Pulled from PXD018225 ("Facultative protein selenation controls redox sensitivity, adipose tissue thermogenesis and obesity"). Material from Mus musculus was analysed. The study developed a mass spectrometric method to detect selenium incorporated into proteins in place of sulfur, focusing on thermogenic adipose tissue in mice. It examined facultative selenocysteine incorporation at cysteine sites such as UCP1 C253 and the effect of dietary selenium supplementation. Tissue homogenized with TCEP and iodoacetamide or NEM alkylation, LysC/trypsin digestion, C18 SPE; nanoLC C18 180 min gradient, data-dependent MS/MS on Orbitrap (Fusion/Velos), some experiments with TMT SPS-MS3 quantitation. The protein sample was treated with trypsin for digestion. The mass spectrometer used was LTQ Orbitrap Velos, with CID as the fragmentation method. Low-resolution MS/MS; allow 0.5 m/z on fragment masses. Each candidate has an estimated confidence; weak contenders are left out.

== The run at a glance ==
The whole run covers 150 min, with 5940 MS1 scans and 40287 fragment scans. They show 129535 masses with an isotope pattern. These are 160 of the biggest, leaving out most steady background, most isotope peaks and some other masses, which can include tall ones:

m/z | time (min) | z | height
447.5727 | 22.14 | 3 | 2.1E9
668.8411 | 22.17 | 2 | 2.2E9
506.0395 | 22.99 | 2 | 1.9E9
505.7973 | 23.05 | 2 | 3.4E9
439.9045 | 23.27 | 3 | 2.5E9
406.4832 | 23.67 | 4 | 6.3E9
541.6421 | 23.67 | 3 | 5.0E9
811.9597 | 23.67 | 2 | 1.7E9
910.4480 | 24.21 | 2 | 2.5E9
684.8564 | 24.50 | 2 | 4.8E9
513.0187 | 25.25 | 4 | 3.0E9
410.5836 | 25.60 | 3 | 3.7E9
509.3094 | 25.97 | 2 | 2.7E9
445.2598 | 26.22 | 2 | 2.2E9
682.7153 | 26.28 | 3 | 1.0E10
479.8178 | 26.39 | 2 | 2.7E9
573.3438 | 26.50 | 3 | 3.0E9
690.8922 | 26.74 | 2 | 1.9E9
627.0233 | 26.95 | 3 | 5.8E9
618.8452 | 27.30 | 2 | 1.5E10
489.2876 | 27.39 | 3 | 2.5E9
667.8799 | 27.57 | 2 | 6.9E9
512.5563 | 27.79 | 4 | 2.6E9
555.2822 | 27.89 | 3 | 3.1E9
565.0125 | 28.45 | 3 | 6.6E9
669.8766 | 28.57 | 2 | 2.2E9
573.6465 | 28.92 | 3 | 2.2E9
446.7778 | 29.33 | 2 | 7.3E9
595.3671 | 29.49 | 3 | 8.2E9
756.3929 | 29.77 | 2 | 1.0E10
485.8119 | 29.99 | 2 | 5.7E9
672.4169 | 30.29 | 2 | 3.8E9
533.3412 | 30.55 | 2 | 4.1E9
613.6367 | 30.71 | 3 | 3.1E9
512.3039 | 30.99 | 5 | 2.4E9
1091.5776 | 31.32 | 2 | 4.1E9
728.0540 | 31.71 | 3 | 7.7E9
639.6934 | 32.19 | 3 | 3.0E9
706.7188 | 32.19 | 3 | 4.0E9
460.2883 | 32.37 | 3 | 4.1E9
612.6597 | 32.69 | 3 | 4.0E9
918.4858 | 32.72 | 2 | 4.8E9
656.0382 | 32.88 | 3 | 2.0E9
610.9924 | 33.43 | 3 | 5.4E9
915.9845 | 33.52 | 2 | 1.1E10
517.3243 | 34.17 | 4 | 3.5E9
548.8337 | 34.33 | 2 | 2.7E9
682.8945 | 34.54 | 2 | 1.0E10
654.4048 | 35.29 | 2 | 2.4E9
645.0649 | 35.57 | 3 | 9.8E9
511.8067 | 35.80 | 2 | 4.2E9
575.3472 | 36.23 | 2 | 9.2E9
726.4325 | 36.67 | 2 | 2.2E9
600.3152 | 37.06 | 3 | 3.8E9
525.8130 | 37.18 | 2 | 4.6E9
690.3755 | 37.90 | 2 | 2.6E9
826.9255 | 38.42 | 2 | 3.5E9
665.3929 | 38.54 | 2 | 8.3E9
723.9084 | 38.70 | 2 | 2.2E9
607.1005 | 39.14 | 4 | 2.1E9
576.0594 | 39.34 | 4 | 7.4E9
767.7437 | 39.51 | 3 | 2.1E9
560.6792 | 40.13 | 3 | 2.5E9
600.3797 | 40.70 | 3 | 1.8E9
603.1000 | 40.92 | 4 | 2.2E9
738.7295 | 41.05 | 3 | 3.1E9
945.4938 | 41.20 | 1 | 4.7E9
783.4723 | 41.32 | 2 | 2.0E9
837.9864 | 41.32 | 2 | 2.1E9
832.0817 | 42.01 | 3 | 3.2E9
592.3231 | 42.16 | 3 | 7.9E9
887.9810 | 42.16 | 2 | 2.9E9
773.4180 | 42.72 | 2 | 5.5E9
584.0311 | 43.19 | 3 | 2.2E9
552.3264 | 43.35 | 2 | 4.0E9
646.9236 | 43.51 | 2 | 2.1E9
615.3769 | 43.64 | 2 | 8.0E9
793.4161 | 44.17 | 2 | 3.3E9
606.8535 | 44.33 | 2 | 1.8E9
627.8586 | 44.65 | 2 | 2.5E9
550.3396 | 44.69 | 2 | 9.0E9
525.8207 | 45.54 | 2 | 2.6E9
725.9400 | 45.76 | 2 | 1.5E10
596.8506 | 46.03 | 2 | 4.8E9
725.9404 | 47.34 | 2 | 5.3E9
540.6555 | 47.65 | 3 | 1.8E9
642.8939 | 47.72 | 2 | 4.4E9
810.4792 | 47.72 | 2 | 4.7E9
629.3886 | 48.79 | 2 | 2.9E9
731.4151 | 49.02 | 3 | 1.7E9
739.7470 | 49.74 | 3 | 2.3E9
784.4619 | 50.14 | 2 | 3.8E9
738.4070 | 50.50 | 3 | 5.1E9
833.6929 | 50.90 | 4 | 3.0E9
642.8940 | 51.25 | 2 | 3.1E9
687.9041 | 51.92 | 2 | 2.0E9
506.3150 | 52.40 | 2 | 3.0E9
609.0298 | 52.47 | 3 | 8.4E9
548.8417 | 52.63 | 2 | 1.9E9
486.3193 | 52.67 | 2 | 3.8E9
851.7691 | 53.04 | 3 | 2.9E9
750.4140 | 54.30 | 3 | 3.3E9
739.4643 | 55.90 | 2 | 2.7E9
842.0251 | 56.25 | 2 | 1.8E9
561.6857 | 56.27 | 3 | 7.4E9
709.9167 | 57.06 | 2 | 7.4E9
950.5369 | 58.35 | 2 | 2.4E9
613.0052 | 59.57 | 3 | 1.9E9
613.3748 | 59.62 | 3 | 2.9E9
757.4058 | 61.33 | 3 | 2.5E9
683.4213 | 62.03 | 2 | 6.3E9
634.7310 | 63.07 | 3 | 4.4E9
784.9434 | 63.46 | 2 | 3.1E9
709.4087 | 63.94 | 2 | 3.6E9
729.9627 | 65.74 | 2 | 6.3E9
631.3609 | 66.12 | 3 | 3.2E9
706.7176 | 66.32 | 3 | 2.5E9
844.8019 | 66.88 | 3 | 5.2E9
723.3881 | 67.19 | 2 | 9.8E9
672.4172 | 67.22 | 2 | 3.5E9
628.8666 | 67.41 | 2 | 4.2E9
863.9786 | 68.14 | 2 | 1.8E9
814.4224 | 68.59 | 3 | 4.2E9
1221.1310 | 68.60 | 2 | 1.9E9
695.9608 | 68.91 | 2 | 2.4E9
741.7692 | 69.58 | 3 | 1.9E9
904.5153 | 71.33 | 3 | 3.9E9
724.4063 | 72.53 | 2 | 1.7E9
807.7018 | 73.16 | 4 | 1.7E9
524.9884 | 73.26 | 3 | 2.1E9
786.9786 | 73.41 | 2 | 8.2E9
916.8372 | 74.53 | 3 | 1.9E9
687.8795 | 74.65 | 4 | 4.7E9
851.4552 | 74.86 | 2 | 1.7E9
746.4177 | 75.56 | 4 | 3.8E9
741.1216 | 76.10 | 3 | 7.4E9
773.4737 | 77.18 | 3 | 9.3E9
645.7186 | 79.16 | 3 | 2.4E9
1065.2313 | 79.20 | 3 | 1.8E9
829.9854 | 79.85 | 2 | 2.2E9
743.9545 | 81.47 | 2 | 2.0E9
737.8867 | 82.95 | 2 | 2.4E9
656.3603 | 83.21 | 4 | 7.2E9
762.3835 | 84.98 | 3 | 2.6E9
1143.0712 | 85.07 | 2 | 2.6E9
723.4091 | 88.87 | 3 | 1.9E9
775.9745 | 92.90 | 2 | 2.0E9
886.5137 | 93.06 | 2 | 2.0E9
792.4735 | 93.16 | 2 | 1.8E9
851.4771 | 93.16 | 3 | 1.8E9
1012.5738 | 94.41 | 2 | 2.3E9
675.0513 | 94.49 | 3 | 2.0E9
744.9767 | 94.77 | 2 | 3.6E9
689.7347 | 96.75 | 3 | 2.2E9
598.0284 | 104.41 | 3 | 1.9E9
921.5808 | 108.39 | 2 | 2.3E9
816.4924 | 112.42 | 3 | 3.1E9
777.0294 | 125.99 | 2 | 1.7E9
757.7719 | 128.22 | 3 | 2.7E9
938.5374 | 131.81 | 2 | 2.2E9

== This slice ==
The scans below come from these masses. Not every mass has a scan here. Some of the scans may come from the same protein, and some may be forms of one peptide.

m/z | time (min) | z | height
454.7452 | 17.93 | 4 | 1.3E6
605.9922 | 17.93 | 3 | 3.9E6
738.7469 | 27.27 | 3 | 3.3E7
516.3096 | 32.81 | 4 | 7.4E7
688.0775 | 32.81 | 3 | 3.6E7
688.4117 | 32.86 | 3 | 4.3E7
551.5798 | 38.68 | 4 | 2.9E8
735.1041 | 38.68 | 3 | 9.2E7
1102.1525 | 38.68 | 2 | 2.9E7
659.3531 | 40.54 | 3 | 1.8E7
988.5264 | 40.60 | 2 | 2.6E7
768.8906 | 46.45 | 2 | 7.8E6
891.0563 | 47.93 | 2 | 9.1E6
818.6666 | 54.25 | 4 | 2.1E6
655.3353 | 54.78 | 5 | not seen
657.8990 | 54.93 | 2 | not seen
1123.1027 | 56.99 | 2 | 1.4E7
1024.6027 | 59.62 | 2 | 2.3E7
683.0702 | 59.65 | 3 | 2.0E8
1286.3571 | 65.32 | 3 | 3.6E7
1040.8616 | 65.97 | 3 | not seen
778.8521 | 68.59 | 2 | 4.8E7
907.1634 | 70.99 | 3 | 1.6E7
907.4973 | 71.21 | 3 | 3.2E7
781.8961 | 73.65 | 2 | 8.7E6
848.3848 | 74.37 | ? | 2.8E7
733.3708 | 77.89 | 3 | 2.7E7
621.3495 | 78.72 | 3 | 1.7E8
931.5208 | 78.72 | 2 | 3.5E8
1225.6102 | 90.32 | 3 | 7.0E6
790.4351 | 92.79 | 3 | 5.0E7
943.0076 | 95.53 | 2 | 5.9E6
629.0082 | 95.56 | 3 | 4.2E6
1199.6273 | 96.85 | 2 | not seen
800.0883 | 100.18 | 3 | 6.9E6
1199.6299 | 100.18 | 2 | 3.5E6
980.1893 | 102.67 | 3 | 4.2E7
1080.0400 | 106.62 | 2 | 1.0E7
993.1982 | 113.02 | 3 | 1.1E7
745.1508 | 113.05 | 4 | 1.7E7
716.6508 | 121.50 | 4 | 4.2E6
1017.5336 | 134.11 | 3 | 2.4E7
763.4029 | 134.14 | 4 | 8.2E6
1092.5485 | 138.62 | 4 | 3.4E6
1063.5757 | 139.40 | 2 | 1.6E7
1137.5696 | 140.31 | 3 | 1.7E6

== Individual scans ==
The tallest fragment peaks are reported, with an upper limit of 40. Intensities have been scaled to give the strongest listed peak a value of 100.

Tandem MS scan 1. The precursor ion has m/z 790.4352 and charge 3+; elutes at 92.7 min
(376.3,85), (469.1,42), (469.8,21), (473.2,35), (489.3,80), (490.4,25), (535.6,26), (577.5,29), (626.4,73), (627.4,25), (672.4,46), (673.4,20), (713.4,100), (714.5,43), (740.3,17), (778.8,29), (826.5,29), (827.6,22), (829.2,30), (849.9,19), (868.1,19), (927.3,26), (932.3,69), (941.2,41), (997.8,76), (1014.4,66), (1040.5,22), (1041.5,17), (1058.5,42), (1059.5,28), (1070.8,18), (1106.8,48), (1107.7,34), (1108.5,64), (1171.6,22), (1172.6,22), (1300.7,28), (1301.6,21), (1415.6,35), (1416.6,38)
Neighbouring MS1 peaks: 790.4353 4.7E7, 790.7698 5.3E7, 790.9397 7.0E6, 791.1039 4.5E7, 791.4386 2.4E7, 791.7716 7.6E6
Fragment matches: 376.3: y1 | 489.3: y2 | 626.4: y3 | 713.4: y4 | 826.5: y5 | 1014.4: y16^2 | 672.4: b4 | 1058.5: b8 | 1171.6: b9 | 1300.7: b10 | 1415.6: b11 | 829.2: b13^2 | 941.2: b15^2 | 997.8: b16^2 | 1040.5: b8-H2O | 577.5: b9-H2O^2 | 490.4: y2 isotope | 627.4: y3 isotope | 673.4: b4 isotope | 714.5: y4 isotope | 1041.5: b8-H2O isotope | 1059.5: b8 isotope | 1301.6: b10 isotope | 1416.6: b11 isotope
Candidate peptides: {"(tmt)-ISIEMN(-nh3)GTLEDQLSHLK(tmt)": "70%"}

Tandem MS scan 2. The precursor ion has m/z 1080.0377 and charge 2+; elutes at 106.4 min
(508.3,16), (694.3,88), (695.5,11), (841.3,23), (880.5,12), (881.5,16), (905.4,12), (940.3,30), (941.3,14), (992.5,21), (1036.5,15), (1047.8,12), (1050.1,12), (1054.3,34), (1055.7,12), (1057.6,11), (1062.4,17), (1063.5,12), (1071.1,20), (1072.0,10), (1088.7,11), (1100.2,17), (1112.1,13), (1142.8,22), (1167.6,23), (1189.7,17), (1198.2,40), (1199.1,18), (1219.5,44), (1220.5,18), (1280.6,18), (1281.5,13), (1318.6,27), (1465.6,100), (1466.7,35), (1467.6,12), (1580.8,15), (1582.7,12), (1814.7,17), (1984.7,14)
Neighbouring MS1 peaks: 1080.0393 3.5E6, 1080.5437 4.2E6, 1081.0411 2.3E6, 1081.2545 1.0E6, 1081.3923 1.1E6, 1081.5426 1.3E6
Fragment matches: 905.4: y8 | 992.5: y9 | 1219.5: y11 | 1318.6: y12 | 1465.6: y13 | 1580.8: y14 | 1814.7: y16 | 508.3: b2 | 694.3: b4 | 841.3: b5 | 940.3: b6 | 1054.3: b7 | 1167.6: b8 | 1582.7: b12 | 1984.7: b16 | 1036.5: b7-H2O | 1071.1: p-H2O^2 | 695.5: b4 isotope | 941.3: b6 isotope | 1220.5: y11 isotope | 1466.7: y13 isotope
Candidate peptides: {"(tmt)-DYADFVNLSTNLVGMDR": "99%"}

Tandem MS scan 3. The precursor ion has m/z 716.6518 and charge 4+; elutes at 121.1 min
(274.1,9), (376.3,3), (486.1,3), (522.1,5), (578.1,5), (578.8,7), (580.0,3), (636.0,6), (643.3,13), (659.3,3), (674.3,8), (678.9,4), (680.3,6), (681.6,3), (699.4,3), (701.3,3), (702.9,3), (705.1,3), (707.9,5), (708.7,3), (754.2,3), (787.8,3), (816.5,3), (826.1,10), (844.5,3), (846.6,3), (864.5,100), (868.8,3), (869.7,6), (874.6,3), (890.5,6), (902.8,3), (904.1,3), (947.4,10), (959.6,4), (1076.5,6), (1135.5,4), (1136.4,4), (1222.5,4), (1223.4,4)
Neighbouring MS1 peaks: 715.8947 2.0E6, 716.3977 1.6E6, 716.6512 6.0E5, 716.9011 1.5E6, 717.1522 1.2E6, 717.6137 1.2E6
Fragment matches: no assignments
Candidate peptides: unidentified

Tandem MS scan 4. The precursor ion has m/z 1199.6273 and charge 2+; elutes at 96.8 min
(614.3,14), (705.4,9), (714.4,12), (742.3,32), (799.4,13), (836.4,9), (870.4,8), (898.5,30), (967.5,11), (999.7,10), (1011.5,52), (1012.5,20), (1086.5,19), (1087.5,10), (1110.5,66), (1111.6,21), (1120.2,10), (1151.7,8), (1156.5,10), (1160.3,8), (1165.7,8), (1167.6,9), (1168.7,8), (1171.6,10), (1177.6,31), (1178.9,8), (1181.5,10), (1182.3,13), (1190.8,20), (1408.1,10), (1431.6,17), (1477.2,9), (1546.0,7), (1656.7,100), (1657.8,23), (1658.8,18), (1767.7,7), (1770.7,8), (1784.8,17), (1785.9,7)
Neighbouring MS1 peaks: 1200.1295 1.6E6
Fragment matches: 999.7: y9 | 1431.6: y12 | 1656.7: y14 | 1784.8: y15 | 614.3: b4 | 742.3: b5 | 967.5: b7 | 1770.7: b14 | 1767.7: y15-NH3 | 1177.6: b8-H2O | 714.4: a5 | 1167.6: a8 | 1190.8: p-H2O^2 | 1657.8: y14 isotope | 1785.9: y15 isotope
Candidate peptides: {"(tmt)-GTPEQPQC(nem)GFSNAVVQILR": "90%"}

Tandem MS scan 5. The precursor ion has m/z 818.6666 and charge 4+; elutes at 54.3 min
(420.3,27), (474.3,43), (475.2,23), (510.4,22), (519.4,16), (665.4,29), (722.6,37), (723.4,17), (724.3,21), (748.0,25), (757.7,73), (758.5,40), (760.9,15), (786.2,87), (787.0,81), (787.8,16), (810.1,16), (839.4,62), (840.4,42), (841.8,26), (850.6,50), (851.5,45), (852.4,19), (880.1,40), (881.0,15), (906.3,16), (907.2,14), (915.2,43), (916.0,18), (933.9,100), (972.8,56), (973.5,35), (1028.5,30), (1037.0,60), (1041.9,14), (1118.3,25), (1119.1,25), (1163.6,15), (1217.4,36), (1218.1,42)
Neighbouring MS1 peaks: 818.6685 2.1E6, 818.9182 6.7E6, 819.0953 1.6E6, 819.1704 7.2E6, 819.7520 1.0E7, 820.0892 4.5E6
Fragment matches: 757.7: y10^2 | 786.2: y11^2 | 850.6: y12^2 | 915.2: y13^2 | 972.8: y14^2 | 1037.0: y15^2 | 1118.3: y16^2 | 1217.4: y18^2 | 474.3: b2 | 724.3: b4 | 839.4: b5 | 420.3: b5^2 | 519.4: b7^2 | 722.6: b10^2 | 880.1: b13^2 | 840.4: b5 isotope
Candidate peptides: {"(tmt)-EDIHDPTYQDEEGPPPK(tmt)LEYVWR": "90%"}

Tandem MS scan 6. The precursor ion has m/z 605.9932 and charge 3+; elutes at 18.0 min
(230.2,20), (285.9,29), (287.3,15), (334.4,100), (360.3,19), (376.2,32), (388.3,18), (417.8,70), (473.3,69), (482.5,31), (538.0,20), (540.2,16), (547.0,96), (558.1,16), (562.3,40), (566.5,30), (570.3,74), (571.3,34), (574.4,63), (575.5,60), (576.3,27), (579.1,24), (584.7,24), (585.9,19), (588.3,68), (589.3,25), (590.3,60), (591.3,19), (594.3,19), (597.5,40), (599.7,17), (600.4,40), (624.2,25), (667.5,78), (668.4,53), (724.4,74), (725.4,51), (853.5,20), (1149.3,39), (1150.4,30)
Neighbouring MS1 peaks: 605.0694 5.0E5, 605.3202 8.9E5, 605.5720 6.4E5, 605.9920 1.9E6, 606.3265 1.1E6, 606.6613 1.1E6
Fragment matches: 376.2: y1 | 473.3: y2 | 570.3: y3 | 285.9: y3^2 | 667.5: y4 | 334.4: y4^2 | 724.4: y5 | 853.5: y6 | 360.3: b4^2 | 482.5: b6^2 | 547.0: b7^2 | 1149.3: b8 | 624.2: b9^2 | 540.2: y8-H2O^2 | 538.0: b7-H2O^2 | 566.5: b8-H2O^2 | 571.3: y3 isotope | 1150.4: b8 isotope
Candidate peptides: {"(tmt)-PTYQDEEGPPPK(tmt)": "99%"}

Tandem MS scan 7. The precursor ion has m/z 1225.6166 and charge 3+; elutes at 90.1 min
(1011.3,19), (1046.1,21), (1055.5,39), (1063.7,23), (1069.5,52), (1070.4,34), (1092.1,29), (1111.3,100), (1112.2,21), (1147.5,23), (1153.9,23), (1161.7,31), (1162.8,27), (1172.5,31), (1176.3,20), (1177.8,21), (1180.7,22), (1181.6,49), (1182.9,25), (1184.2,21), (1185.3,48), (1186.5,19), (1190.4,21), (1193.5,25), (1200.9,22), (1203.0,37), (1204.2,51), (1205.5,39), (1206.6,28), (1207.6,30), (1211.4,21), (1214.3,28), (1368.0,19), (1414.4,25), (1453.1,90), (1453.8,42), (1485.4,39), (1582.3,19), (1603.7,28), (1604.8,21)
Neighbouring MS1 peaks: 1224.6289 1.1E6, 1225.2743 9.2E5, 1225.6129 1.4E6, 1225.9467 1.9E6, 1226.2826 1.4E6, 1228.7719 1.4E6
Fragment matches: no assignments
Candidate peptides: no peptide assigned

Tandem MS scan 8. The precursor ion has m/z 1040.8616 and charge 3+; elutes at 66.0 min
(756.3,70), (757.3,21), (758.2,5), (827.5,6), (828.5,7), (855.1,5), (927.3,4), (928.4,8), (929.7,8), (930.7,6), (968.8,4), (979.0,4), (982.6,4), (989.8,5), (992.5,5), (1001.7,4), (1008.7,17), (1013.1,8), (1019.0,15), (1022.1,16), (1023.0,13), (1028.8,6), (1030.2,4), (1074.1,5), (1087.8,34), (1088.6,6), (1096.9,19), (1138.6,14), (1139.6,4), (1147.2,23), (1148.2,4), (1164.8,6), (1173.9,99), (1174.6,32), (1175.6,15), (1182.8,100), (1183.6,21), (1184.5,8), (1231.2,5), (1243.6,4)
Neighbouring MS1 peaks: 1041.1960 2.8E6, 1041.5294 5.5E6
Fragment matches: 756.3: y7 | 827.5: y8 | 928.4: y9 | 1243.6: y12 | 1096.9: b18^2 | 1147.2: b19^2 | 1182.8: b20^2 | 1231.2: b21^2 | 1087.8: b18-H2O^2 | 757.3: y7 isotope
Candidate peptides: {"(tmt)-PAHMLQEISSSYTTTTTITAPPSGNER isolated at M+1": "90%"}

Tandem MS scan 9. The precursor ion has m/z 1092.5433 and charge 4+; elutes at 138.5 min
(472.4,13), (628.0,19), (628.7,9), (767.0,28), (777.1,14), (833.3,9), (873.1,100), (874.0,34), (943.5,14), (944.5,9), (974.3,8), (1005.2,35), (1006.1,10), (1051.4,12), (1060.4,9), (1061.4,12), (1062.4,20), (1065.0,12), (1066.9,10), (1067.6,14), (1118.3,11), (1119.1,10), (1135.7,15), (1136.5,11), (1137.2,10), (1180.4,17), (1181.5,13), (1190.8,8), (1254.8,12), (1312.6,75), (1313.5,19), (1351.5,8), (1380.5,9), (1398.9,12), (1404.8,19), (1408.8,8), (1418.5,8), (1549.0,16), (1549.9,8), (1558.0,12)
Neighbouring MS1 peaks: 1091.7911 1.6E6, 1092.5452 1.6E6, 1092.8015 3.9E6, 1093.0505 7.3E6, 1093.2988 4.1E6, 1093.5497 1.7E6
Fragment matches: 833.3: y7 | 1060.4: y9 | 767.0: y11^2 | 873.1: y13^2 | 974.3: y15^2 | 1066.9: y16^2 | 1180.4: y18^2 | 943.5: b6 | 472.4: b6^2 | 628.0: b9^2 | 777.1: b12^2 | 1005.2: b15^2 | 1061.4: b16^2 | 1118.3: b17^2 | 1312.6: b20^2 | 1418.5: b22^2 | 1065.0: b23^3 | 1254.8: b19^2 or b9 | 944.5: b6 isotope
Candidate peptides: {"(tmt)-IMRPTDVPDQGLLC(nem)DLLWSDPDK(tmt)DVQGWGENDR": "90%"}

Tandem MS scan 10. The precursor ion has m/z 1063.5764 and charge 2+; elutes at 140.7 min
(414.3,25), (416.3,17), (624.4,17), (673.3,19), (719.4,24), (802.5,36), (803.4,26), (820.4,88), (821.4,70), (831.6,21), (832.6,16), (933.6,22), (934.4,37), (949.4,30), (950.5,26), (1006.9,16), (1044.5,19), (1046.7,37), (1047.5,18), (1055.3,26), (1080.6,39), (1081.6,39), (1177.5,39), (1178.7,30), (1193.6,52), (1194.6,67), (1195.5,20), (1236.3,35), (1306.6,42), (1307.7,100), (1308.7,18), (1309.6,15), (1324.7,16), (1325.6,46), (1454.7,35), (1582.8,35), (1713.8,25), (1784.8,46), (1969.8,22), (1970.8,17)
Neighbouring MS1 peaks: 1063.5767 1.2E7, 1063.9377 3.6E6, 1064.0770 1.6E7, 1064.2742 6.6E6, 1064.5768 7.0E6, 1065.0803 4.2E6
Fragment matches: 624.4: y6 | 820.4: y8 | 933.6: y9 | 1046.7: y10 | 1177.5: y11 | 1324.7: y12 | 414.3: b2 | 673.3: b4 | 802.5: b5 | 949.4: b6 | 1080.6: b7 | 1193.6: b8 | 1306.6: b9 | 1047.5: y10 isotope | 1178.7: y11 isotope
Candidate peptides: {"(tmt)-LAMQEFMILPVGASSFR": "99%"}

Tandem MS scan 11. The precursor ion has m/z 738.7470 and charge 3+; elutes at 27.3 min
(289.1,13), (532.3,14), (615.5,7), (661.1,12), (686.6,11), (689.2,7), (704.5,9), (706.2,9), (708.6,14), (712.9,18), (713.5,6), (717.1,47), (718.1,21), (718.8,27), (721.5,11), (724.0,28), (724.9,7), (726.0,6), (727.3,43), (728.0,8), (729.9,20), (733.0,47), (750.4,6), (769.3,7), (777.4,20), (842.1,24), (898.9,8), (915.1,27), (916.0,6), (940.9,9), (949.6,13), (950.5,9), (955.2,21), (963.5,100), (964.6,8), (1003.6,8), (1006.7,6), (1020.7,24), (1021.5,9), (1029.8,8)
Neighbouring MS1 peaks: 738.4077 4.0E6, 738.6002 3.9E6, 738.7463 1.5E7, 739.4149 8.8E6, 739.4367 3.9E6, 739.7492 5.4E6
Fragment matches: 289.1: y2 | 532.3: y5 | 661.1: y6 | 915.1: y17^2 | 712.9: b11^2 | 777.4: b12^2 | 842.1: b13^2 | 898.9: b15^2 | 963.5: b16^2 | 1020.7: b17^2 | 708.6: b4-NH3 | 733.0: p-H2O^3
Candidate peptides: {"(tmt)-RILISLATGNREEGGENR": "90%"}

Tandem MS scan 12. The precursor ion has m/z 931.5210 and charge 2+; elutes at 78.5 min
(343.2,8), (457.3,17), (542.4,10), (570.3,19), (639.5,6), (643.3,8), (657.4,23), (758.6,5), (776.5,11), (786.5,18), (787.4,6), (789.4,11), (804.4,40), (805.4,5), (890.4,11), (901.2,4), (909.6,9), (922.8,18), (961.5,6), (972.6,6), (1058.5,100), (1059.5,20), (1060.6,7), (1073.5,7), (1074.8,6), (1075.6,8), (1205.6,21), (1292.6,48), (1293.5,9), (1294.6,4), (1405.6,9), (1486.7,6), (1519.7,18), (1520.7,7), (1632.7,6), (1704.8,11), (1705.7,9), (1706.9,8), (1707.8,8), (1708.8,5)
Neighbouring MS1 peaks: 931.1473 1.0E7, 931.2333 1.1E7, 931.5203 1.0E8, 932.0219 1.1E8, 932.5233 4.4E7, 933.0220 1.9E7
Fragment matches: 789.4: y4 | 890.4: y5 | 961.5: y6 | 1058.5: y7 | 1205.6: y8 | 1292.6: y9 | 1405.6: y10 | 1519.7: y11 | 343.2: b1 | 457.3: b2 | 570.3: b3 | 657.4: b4 | 804.4: b5 | 972.6: b7 | 1073.5: b8 | 1486.7: b11 | 639.5: b4-H2O | 786.5: b5-H2O | 542.4: a3 | 776.5: a5 | 805.4: b5 isotope | 1059.5: y7 isotope | 1293.5: y9 isotope | 1520.7: y11 isotope
Candidate peptides: {"(tmt)-LNISFPATGC(nem)QK(tmt)": "99%"}

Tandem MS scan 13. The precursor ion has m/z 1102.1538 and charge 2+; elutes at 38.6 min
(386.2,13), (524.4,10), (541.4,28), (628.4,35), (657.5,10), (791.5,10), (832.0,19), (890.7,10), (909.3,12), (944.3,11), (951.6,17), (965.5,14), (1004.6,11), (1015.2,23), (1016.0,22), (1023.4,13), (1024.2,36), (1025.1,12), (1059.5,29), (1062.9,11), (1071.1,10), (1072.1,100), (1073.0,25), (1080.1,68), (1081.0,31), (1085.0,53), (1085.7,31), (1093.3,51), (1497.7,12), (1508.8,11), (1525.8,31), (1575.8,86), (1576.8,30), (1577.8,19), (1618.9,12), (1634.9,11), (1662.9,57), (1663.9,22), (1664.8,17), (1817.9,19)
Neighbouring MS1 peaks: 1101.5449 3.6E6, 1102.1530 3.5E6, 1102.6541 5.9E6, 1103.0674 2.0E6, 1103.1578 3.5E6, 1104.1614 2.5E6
Fragment matches: 541.4: y5 | 791.5: y7 | 890.7: y8 | 1004.6: y9 | 1575.8: y15 | 1817.9: y17 | 386.2: b1 | 628.4: b3 | 657.5: b10^2 | 1525.8: b12 | 1662.9: b13 | 832.0: b13^2 | 965.5: b16^2 | 1015.2: b17^2 | 1508.8: b12-NH3 | 1634.9: a13 | 909.3: y17^2 or b15^2 | 1093.3: p-H2O^2 | 1576.8: y15 isotope | 1663.9: b13 isotope
Candidate peptides: {"(tmt)-RLEGTNVTVNVLHPGIVR": "99%"}

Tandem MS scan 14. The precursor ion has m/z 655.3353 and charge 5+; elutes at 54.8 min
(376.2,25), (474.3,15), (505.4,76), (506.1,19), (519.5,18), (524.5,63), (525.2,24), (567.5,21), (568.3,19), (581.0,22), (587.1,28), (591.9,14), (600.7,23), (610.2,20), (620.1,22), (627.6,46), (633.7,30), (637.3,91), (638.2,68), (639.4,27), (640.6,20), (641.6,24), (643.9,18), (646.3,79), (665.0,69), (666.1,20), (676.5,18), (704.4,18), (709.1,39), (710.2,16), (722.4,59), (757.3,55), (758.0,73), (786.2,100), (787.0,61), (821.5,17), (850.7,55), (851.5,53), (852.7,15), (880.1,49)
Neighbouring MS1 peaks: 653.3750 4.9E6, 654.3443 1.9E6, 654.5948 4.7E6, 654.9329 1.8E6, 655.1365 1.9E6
Fragment matches: 709.1: y9^2 | 786.2: y11^2 | 524.5: y11^3 | 850.7: y12^2 | 567.5: y12^3 | 474.3: b2 | 519.5: b7^2 | 600.7: b8^2 | 665.0: b9^2 | 722.4: b10^2 | 880.1: b13^2 | 821.5: b5-H2O
Candidate peptides: {"(tmt)-EDIHDPTYQDEEGPPPK(tmt)LEYVWR isolated at M+1": "99%"}

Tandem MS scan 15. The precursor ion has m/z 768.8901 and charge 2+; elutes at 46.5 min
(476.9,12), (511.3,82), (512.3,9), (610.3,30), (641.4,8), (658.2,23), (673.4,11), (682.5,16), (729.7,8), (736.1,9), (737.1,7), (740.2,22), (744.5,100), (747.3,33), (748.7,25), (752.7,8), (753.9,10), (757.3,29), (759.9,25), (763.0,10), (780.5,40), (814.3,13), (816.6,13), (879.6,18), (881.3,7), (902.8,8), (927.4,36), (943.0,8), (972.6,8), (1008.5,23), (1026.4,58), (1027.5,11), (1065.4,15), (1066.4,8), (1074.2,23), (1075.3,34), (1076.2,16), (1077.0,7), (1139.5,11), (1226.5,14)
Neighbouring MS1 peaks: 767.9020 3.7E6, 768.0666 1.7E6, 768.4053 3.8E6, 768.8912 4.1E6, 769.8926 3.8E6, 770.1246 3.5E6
Fragment matches: 511.3: y5 | 610.3: y6 | 780.5: y8 | 879.6: y9 | 1139.5: y11 | 1226.5: y12 | 682.5: y13^2 | 658.2: b5 | 757.3: b6 | 814.3: b7 | 927.4: b8 | 1026.4: b9 | 740.2: b6-NH3 | 1008.5: y10 or b9-H2O | 759.9: p-H2O^2 | 512.3: y5 isotope | 1027.5: b9 isotope
Candidate peptides: {"(ac)-MHSMEVGLVPAPAR": "99%"}

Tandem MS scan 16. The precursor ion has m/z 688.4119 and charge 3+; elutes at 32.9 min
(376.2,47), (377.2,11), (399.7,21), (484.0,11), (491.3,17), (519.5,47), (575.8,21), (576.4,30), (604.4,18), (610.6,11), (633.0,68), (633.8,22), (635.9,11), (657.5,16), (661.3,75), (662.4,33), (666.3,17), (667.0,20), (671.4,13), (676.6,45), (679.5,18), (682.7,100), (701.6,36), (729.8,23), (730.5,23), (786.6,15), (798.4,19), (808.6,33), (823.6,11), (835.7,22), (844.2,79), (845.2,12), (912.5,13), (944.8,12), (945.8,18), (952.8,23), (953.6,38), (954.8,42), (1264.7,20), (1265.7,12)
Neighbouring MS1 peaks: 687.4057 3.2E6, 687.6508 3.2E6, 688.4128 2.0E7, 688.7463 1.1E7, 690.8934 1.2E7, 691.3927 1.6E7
Fragment matches: 376.2: y1 | 491.3: y2 | 604.4: y3 | 661.3: y4 | 798.4: y5 | 399.7: y5^2 | 912.5: y6 | 484.0: b4^2 | 519.5: b5^2 | 575.8: b6^2 | 1264.7: b7 | 633.0: b7^2 | 701.6: b8^2 | 786.6: b10^2 | 844.2: b11^2 | 671.4: b2-NH3 | 835.7: b3 or b11-NH3^2 | 377.2: y1 isotope | 662.4: y4 isotope | 1265.7: b7 isotope
Candidate peptides: {"(tmt)-K(tmt)TFMALNHGLDK(tmt) isolated at M+1": "99%"}

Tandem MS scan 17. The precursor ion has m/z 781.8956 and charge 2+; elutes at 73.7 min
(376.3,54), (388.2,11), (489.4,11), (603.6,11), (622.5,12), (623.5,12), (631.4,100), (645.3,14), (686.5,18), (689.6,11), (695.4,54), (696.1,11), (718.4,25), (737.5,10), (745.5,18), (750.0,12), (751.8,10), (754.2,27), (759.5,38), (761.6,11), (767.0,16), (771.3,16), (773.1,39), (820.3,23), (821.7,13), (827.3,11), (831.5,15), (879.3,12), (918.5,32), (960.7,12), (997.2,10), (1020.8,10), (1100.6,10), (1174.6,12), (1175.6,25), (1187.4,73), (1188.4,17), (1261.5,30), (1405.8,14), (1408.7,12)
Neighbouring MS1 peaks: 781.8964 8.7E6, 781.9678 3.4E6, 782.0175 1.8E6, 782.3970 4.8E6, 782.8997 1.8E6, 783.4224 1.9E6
Fragment matches: 376.3: y1 | 489.4: y2 | 718.4: y4 | 831.5: y5 | 918.5: y6 | 1261.5: y9 | 631.4: y9^2 | 695.4: y10^2 | 645.3: b5 | 1187.4: b10 | 686.5: y10-H2O^2 | 827.3: b7-H2O | 773.1: p-H2O^2 | 1188.4: b10 isotope
Candidate peptides: {"(ac)-MQPDMSLDNIK(tmt)": "99%"}

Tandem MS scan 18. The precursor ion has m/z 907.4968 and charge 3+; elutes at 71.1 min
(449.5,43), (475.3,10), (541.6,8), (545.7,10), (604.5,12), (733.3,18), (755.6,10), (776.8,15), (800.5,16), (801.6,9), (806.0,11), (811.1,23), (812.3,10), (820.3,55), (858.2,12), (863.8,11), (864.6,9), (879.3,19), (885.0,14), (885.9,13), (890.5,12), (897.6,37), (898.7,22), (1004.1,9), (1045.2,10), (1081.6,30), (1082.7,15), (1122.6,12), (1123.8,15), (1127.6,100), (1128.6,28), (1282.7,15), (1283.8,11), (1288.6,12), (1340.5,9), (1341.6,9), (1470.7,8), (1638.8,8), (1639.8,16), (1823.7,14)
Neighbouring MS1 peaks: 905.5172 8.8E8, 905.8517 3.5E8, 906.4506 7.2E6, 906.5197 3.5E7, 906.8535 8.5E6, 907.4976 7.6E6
Fragment matches: 475.3: y2 | 604.5: y3 | 800.5: y5 | 897.6: y6 | 449.5: y6^2 | 1081.6: y8 | 541.6: y8^2 | 863.8: b3 | 545.7: b5^2 | 776.8: b8^2 | 1638.8: b9 | 820.3: b9^2 | 811.1: b9-H2O^2 | 733.3: b7^2 or y11-H2O^2 | 801.6: y5 isotope | 898.7: y6 isotope | 1082.7: y8 isotope
Candidate peptides: {"(tmt)-EK(tmt)FPEFC(nem)SSPSPPVEVK(tmt) isolated at M+1": "99%"}

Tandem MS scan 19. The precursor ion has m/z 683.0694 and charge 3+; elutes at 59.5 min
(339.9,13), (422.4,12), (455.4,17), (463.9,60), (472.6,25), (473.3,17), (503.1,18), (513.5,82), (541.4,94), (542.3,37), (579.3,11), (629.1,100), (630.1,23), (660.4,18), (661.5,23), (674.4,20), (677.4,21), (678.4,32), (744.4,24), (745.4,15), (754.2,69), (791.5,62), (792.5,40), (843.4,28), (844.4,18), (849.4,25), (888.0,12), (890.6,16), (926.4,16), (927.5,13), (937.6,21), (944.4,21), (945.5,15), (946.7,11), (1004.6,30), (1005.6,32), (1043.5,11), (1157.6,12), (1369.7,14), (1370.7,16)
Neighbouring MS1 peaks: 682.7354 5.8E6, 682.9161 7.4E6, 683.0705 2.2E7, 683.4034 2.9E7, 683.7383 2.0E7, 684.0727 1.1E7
Against scan 13, this peptide measures about 156.11 Da lighter. The peaks in common include scan 13's y5, y7, y8 and y9. Moved by the same mass, divided by the ion's charge: scan 13's b10^2 to 579.3 (b9^2 here), b12 to 1369.7 (b11 here), b13^2 to 754.2 (b12^2 here).
Fragment matches: 541.4: y5 | 678.4: y6 | 339.9: y6^2 | 791.5: y7 | 890.6: y8 | 1004.6: y9 | 503.1: y9^2 | 744.4: b5 | 843.4: b6 | 422.4: b6^2 | 944.4: b7 | 1043.5: b8 | 1157.6: b9 | 579.3: b9^2 | 629.1: b10^2 | 1369.7: b11 | 754.2: b12^2 | 888.0: b15^2 | 660.4: y6-H2O | 926.4: b7-H2O | 513.5: b8-H2O^2 | 677.4: p-H2O^3 | 542.3: y5 isotope | 792.5: y7 isotope | 844.4: b6 isotope | 945.5: b7 isotope
Candidate peptides: {"(tmt)-LEGTNVTVNVLHPGIVR": "99%"}

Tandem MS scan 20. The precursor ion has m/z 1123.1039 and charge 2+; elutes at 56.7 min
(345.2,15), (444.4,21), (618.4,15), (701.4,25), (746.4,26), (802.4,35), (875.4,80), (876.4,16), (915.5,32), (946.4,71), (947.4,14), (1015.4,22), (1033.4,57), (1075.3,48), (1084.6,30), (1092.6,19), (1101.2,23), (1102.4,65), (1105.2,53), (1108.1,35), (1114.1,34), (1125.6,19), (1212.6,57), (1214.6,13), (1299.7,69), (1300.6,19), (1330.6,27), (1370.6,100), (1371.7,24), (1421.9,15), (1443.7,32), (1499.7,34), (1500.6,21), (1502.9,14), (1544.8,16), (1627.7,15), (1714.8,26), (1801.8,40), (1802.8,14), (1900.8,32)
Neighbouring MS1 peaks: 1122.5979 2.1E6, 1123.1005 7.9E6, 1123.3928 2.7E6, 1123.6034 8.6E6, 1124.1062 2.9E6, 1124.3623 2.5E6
Fragment matches: 701.4: y6 | 802.4: y7 | 915.5: y8 | 1125.6: y10 | 1212.6: y11 | 1299.7: y12 | 1370.6: y13 | 1499.7: y14 | 1627.7: y15 | 1714.8: y16 | 1801.8: y17 | 1900.8: y18 | 345.2: b1 | 444.4: b2 | 618.4: b4 | 746.4: b5 | 875.4: b6 | 946.4: b7 | 1033.4: b8 | 1330.6: b11 | 1443.7: b12 | 1544.8: b13 | 1015.4: b8-H2O | 1102.4: b9-H2O | 1092.6: a9 | 1114.1: p-H2O^2 | 876.4: b6 isotope | 947.4: b7 isotope | 1300.6: y12 isotope | 1371.7: y13 isotope | 1500.6: y14 isotope | 1802.8: y17 isotope
Candidate peptides: {"(tmt)-DVSSQEASSPLLTGQVLER": "99%"}

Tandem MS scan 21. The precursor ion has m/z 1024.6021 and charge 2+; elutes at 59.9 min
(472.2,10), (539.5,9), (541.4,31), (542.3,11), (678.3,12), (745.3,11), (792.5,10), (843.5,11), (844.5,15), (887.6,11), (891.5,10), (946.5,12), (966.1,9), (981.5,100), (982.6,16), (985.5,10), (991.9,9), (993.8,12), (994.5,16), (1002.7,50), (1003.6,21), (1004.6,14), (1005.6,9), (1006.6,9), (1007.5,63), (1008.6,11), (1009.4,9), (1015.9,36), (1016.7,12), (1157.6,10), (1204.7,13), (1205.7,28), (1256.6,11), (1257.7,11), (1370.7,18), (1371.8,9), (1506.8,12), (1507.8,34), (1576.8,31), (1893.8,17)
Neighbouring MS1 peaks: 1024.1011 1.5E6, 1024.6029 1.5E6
Fragment matches: 541.4: y5 | 678.3: y6 | 1004.6: y9 | 1204.7: y11 | 472.2: b2 | 843.5: b6 | 1157.6: b9 | 1256.6: b10 | 1506.8: b12 | 887.6: b15^2 | 1015.9: p-NH3^2 | 542.3: y5 isotope | 1005.6: y9 isotope
Candidate peptides: {"(tmt)-LEGTNVTVNVLHPGIVR isolated at M+1": "90%", "(tmt)-LEGTN(deam)VTVNVLHPGIVR": "10%"}

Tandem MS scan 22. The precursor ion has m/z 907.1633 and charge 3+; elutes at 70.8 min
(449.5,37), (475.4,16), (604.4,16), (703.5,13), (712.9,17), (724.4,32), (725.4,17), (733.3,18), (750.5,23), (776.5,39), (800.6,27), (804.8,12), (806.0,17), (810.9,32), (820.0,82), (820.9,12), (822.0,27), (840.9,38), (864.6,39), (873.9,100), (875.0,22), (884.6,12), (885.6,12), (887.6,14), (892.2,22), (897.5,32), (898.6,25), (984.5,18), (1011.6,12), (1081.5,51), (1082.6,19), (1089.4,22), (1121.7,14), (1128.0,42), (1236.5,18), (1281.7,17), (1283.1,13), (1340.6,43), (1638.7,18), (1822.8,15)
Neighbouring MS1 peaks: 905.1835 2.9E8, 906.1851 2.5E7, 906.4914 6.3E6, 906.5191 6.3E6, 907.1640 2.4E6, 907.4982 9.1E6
Fragment matches: 475.4: y2 | 604.4: y3 | 703.5: y4 | 800.6: y5 | 897.5: y6 | 449.5: y6^2 | 984.5: y7 | 1081.5: y8 | 1089.4: b5 | 1236.5: b6 | 776.5: b8^2 | 1638.7: b9 | 820.0: b9^2 | 1822.8: b11 | 810.9: b9-H2O^2 | 733.3: y11-H2O^2 or b7^2 | 1082.6: y8 isotope
Candidate peptides: {"(tmt)-EK(tmt)FPEFC(nem)SSPSPPVEVK(tmt)": "99%"}

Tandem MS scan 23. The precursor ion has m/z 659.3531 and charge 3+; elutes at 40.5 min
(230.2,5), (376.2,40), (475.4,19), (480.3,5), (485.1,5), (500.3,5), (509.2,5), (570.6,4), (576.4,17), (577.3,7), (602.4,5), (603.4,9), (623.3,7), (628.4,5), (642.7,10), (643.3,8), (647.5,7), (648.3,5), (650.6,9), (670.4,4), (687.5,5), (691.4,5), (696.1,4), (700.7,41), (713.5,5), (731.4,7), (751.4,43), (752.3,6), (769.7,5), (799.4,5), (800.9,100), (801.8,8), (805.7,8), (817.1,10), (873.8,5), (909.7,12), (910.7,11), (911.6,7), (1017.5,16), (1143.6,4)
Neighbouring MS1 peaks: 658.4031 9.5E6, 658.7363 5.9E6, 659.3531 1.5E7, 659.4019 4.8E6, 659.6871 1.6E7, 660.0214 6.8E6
Fragment matches: 376.2: y1 | 475.4: y2 | 603.4: y3 | 731.4: y4 | 480.3: y5^2 | 817.1: y12^2 | 670.4: b5 | 799.4: b6 | 1017.5: b8 | 509.2: b8^2 | 623.3: b9^2 | 687.5: b10^2 | 751.4: b11^2 | 800.9: b12^2 | 713.5: y4-H2O | 500.3: b8-H2O^2
Candidate peptides: {"(tmt)-LAGAQESMC(nem)QQVK(tmt)": "99%"}

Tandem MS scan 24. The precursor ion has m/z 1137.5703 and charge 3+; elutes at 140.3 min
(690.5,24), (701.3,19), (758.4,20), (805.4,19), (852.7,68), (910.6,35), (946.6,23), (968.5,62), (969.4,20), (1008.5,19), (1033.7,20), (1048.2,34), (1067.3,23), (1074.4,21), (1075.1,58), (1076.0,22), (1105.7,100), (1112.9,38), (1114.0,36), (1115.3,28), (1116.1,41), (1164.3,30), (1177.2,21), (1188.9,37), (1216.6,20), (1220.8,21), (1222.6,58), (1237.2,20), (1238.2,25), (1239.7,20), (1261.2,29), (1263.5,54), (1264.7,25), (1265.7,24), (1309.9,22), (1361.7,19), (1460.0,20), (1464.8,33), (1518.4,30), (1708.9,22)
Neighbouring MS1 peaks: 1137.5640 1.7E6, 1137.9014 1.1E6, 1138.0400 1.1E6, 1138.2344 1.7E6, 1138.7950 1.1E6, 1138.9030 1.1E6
Fragment matches: 690.5: y3 | 1216.6: y8 | 852.7: y12^2 | 1074.4: y16^2 | 1222.6: y19^2 | 805.4: b5 | 968.5: b6 | 1263.5: b9 | 1518.4: b24^2 | 1164.3: b8 or y18-H2O^2 | 969.4: b6 isotope | 1264.7: b9 isotope
Candidate peptides: {"(tmt)-SFVQNYPVVSIEDPFDQDD(-h2o)WGAWQK(tmt)": "15%", "(tmt)-SFVQNYPVVSIEDPFDQD(-h2o)DWGAWQK(tmt)": "15%"}

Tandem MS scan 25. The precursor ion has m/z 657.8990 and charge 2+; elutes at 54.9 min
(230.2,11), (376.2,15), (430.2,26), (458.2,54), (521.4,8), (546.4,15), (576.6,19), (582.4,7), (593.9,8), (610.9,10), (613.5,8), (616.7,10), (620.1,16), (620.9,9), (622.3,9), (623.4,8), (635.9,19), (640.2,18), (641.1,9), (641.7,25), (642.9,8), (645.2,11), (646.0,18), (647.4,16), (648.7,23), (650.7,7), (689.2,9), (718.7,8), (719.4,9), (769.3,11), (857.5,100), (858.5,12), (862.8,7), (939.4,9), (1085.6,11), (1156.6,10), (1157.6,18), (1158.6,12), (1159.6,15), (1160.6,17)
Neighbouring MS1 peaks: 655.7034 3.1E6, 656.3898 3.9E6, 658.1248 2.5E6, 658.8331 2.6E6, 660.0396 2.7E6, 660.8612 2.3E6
Fragment matches: 376.2: y1 | 546.4: y3 | 647.4: y4 | 857.5: y6 | 458.2: b1 | 769.3: b4 | 939.4: b6 | 430.2: a1 | 640.2: a3 | 648.7: p-H2O^2 | 858.5: y6 isotope
Candidate peptides: {"(tmt)-C(nem)PLTGLK(tmt)": "90%"}

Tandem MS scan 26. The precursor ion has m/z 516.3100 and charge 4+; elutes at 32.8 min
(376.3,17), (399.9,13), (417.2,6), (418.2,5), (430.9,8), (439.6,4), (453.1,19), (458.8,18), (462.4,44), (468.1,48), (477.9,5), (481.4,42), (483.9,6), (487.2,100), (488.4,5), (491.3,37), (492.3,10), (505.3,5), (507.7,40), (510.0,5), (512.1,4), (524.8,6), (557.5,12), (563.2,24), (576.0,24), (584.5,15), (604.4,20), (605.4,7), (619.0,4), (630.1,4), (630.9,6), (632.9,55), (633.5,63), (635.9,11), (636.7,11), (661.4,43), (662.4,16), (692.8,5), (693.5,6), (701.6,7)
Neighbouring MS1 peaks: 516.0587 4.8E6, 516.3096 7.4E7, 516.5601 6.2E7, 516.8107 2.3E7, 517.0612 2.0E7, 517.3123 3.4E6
Fragment matches: 376.3: y1 | 491.3: y2 | 604.4: y3 | 661.4: y4 | 399.9: y5^2 | 576.0: b6^2 | 632.9: b7^2 | 701.6: b8^2 | 468.1: b8^3 | 487.2: b9^3 | 563.2: b11^3 | 492.3: y2 isotope | 605.4: y3 isotope | 662.4: y4 isotope
Candidate peptides: {"(tmt)-K(tmt)TFMALNHGLDK(tmt)": "99%"}

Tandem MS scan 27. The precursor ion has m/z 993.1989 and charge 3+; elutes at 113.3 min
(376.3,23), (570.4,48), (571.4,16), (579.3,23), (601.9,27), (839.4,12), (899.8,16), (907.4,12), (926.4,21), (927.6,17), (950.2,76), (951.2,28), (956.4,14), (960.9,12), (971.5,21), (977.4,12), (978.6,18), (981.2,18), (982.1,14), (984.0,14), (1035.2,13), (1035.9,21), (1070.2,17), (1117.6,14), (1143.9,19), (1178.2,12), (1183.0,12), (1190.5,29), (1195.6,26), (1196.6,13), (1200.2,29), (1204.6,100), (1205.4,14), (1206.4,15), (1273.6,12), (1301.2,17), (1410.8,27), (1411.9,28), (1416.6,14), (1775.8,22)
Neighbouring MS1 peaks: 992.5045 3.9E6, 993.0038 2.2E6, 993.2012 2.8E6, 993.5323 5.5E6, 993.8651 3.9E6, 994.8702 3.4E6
Fragment matches: 376.3: y1 | 570.4: y3 | 927.6: y4 | 601.9: y7^2 | 1070.2: y15^2 | 1143.9: y16^2 | 1200.2: y17^2 | 1301.2: y19^2 | 579.3: b3 | 839.4: b5 | 926.4: b6 | 1775.8: b13 | 1204.6: b17^2 | 960.9: y13-H2O^2 | 1195.6: b17-H2O^2 | 571.4: y3 isotope
Candidate peptides: {"(tmt)-FSDLFSLAEEYEDSSTK(tmt)PPK(tmt)": "90%"}

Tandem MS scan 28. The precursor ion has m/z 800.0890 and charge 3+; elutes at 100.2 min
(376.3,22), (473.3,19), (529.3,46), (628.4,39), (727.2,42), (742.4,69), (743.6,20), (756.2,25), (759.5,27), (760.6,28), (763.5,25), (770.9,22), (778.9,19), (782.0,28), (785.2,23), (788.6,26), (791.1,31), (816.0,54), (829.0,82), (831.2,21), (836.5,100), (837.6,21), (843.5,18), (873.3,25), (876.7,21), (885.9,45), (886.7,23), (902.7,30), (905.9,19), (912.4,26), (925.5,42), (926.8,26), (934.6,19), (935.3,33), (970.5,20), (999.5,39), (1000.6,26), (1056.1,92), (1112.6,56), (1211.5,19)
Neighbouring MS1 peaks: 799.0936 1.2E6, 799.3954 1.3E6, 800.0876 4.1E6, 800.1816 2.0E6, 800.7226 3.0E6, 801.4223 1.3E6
Fragment matches: 529.3: y4 | 628.4: y5 | 912.4: y8 | 829.0: y14^2 | 742.4: b5 | 836.5: b13^2 | 885.9: b14^2 | 935.3: b15^2 | 1056.1: b17^2 | 1112.6: b18^2 | 999.5: y9 or b16^2 | 743.6: b5 isotope
Candidate peptides: {"(tmt)-GTPEQPQC(nem)GFSNAVVQILR": "90%"}

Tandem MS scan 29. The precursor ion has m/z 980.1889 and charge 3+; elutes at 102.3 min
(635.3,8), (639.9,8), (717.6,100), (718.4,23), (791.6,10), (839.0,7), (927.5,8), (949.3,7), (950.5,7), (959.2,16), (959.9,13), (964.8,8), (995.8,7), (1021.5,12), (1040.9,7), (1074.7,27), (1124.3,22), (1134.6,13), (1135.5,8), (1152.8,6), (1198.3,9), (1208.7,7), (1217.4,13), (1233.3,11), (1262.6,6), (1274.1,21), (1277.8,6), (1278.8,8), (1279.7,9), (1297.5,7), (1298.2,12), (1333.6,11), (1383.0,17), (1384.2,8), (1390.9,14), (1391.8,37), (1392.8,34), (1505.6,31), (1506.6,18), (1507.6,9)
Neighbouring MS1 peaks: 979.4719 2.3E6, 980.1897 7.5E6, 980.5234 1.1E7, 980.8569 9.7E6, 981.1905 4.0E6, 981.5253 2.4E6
Fragment matches: 791.6: y7 | 1277.8: y9 | 717.6: y11^2 | 839.0: y13^2 | 959.9: y15^2 | 1152.8: y18^2 | 1217.4: y19^2 | 1274.1: y20^2 | 635.3: b3 | 1021.5: b6 | 1134.6: b7 | 1262.6: b8 | 1390.9: b9 | 1505.6: b10 | 1074.7: b14^2 | 1124.3: b15^2 | 1233.3: b17^2 | 1297.5: b18^2 | 1333.6: b19^2 | 1383.0: b20^2 | 1135.5: b7 isotope | 1506.6: b10 isotope
Candidate peptides: {"(tmt)-YLEC(nem)SALQQDGVK(tmt)EVFAEAVR": "99%"}

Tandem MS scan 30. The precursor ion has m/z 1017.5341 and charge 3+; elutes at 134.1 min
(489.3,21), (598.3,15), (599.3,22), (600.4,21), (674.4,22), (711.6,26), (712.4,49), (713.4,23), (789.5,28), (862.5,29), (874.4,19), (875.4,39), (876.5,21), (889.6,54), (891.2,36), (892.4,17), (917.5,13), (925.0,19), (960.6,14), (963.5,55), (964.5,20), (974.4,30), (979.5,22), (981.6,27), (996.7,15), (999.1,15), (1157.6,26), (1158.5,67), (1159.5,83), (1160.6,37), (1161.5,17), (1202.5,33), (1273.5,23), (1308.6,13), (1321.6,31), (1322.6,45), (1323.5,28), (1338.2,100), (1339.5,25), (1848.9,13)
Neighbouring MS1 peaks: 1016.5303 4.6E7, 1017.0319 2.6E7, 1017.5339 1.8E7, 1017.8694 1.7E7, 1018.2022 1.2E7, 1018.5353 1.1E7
Fragment matches: 489.3: y2 | 674.4: y4 | 789.5: y5 | 917.5: y6 | 974.4: y7 | 1202.5: y8 | 1273.5: y9 | 862.5: b6 | 963.5: b7 | 1308.6: b10 | 889.6: b13^2 | 1848.9: b14 | 925.0: b14^2 | 1338.2: b21^2 | 599.3: y3-H2O | 964.5: b7 isotope
Candidate peptides: {"(tmt)-ALSVVYTPTFC(nem)QLAC(nem)GQDGQLK(tmt)": "99%"}

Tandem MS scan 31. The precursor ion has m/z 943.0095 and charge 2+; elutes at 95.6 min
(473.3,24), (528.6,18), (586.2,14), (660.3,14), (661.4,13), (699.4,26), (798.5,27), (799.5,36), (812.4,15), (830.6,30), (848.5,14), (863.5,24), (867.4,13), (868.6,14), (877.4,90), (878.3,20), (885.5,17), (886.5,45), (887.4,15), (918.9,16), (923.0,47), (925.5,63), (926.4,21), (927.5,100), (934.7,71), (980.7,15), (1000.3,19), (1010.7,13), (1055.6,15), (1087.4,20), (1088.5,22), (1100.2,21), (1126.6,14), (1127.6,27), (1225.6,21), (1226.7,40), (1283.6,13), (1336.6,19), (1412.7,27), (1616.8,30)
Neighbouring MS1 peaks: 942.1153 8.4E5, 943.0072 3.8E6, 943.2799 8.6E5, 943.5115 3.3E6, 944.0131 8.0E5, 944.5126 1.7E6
Fragment matches: 660.3: y6 | 830.6: y8 | 1000.3: y10 | 1087.4: y11 | 1412.7: y14 | 473.3: b2 | 586.2: b3 | 699.4: b4 | 798.5: b5 | 885.5: b6 | 1055.6: b8 | 1126.6: b9 | 1225.6: b10 | 877.4: b15^2 | 812.4: y8-H2O | 867.4: b6-H2O | 868.6: b6-NH3 | 980.7: b7-H2O
Candidate peptides: {"(tmt)-ENILVSLGAVGEGFHN": "99%"}

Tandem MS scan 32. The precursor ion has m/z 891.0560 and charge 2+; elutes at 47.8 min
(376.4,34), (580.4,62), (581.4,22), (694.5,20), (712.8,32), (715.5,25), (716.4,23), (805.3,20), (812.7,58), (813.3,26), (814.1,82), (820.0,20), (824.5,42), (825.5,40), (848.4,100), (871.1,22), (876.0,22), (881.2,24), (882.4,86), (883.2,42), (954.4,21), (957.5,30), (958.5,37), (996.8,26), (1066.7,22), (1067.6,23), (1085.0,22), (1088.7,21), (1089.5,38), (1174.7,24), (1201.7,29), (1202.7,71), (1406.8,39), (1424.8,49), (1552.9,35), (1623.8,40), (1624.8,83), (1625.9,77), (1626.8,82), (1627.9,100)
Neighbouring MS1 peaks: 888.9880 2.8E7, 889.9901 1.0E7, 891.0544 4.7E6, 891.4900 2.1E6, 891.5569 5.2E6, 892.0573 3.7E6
Fragment matches: 376.4: y1 | 580.4: y3 | 824.5: y5 | 1066.7: y7 | 712.8: y8^2 | 715.5: b2 | 957.5: b4 | 1088.7: b5 | 1201.7: b6 | 694.5: b8-H2O^2 | 882.4: p-H2O^2 | 581.4: y3 isotope
Candidate peptides: {"(tmt)-QK(tmt)LEMIGFK(tmt)": "99%"}

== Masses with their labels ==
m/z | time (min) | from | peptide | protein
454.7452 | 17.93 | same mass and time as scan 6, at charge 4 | (tmt)-PTYQDEEGPPPK(tmt) | Scd1 (or a close relative)
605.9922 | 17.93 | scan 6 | (tmt)-PTYQDEEGPPPK(tmt) | Scd1 (or a close relative)
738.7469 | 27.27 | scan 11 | (tmt)-RILISLATGNREEGGENR | Anxa6
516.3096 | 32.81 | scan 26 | (tmt)-K(tmt)TFMALNHGLDK(tmt) | Stim1
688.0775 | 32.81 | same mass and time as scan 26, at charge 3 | (tmt)-K(tmt)TFMALNHGLDK(tmt) | Stim1
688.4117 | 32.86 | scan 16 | (tmt)-K(tmt)TFMALNHGLDK(tmt) isolated at M+1 | Stim1
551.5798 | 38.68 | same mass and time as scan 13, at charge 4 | (tmt)-RLEGTNVTVNVLHPGIVR | Rdh14
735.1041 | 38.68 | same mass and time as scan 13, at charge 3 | (tmt)-RLEGTNVTVNVLHPGIVR | Rdh14
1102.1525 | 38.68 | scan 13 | (tmt)-RLEGTNVTVNVLHPGIVR | Rdh14
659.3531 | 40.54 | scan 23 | (tmt)-LAGAQESMC(nem)QQVK(tmt) | Hip1
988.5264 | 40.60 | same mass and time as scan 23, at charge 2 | (tmt)-LAGAQESMC(nem)QQVK(tmt) | Hip1
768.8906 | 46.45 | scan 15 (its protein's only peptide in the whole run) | (ac)-MHSMEVGLVPAPAR | Cyb561d1 (rests on one peptide)
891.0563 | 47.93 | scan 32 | (tmt)-QK(tmt)LEMIGFK(tmt) | Cog2
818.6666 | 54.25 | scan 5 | (tmt)-EDIHDPTYQDEEGPPPK(tmt)LEYVWR | Scd1
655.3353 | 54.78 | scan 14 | (tmt)-EDIHDPTYQDEEGPPPK(tmt)LEYVWR isolated at M+1 | Scd1
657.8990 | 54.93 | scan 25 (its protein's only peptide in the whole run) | (tmt)-C(nem)PLTGLK(tmt) | Trappc8 (rests on one peptide)
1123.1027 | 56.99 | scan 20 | (tmt)-DVSSQEASSPLLTGQVLER | Cog2
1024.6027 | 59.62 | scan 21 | (tmt)-LEGTNVTVNVLHPGIVR isolated at M+1 | Rdh14
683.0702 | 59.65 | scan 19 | (tmt)-LEGTNVTVNVLHPGIVR | Rdh14
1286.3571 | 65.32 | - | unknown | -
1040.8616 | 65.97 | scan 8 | (tmt)-PAHMLQEISSSYTTTTTITAPPSGNER isolated at M+1 | Scd1
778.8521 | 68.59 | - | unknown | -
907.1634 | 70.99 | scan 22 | (tmt)-EK(tmt)FPEFC(nem)SSPSPPVEVK(tmt) | Ints3
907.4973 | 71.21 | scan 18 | (tmt)-EK(tmt)FPEFC(nem)SSPSPPVEVK(tmt) isolated at M+1 | Ints3
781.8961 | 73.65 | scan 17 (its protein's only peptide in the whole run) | (ac)-MQPDMSLDNIK(tmt) | Ripk1 (rests on one peptide)
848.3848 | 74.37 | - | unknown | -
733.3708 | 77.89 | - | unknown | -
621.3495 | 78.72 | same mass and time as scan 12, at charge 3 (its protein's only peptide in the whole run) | (tmt)-LNISFPATGC(nem)QK(tmt) | Rps6 (rests on one peptide)
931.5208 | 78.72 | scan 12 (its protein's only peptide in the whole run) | (tmt)-LNISFPATGC(nem)QK(tmt) | Rps6 (rests on one peptide)
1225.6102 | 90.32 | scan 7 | unknown | -
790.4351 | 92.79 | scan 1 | (tmt)-ISIEMN(-nh3)GTLEDQLSHLK(tmt) (uncertain) | Actn4, if the peptide is right
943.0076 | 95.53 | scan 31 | (tmt)-ENILVSLGAVGEGFHN | Scd1
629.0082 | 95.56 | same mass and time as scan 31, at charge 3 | (tmt)-ENILVSLGAVGEGFHN | Scd1
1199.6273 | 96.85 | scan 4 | (tmt)-GTPEQPQC(nem)GFSNAVVQILR | Glrx5
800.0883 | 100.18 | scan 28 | (tmt)-GTPEQPQC(nem)GFSNAVVQILR | Glrx5
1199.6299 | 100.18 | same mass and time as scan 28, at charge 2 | (tmt)-GTPEQPQC(nem)GFSNAVVQILR | Glrx5
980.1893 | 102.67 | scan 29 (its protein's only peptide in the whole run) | (tmt)-YLEC(nem)SALQQDGVK(tmt)EVFAEAVR | Rhog (rests on one peptide)
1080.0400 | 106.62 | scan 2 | (tmt)-DYADFVNLSTNLVGMDR | Cog2
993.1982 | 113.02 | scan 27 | (tmt)-FSDLFSLAEEYEDSSTK(tmt)PPK(tmt) | Ints3
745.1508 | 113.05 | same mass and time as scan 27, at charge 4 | (tmt)-FSDLFSLAEEYEDSSTK(tmt)PPK(tmt) | Ints3
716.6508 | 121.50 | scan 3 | unknown | -
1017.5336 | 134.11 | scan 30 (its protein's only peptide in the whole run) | (tmt)-ALSVVYTPTFC(nem)QLAC(nem)GQDGQLK(tmt) | Raver1 (rests on one peptide)
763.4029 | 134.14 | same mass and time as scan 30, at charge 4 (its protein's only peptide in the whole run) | (tmt)-ALSVVYTPTFC(nem)QLAC(nem)GQDGQLK(tmt) | Raver1 (rests on one peptide)
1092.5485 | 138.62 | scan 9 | (tmt)-IMRPTDVPDQGLLC(nem)DLLWSDPDK(tmt)DVQGWGENDR | Ppp1ca
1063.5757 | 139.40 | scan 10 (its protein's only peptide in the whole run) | (tmt)-LAMQEFMILPVGASSFR | Eno1 (rests on one peptide)
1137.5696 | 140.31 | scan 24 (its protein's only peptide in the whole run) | (tmt)-SFVQNYPVVSIEDPFDQDD(-h2o)WGAWQK(tmt) (only a guess) | Eno1, if the peptide is right (rests on one peptide)

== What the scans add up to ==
- Scans 2, 20 and 32: 3 peptides of Conserved oligomeric Golgi complex subunit 2 (Cog2, Q921L5). These scans cover residues 67-83, 154-172 and 528-536 of its 731 residues.
- Scans 5, 6, 8, 14 and 31: 4 peptides of Acyl-CoA desaturase 1 (Scd1, P13516). These scans cover residues 2-28, 48-70 and 280-295 of its 355 residues. 1 of the peptides could also come from a close relative.
- Scans 13, 19 and 21: 2 peptides of Retinol dehydrogenase 14 (Rdh14, Q9ERI6). These scans cover residues 232-249 of its 334 residues.
- Scans 18, 22 and 27: 2 peptides of Integrator complex subunit 3 (Ints3, Q7TPD0). These scans cover residues 490-506 and 965-984 of its 1041 residues.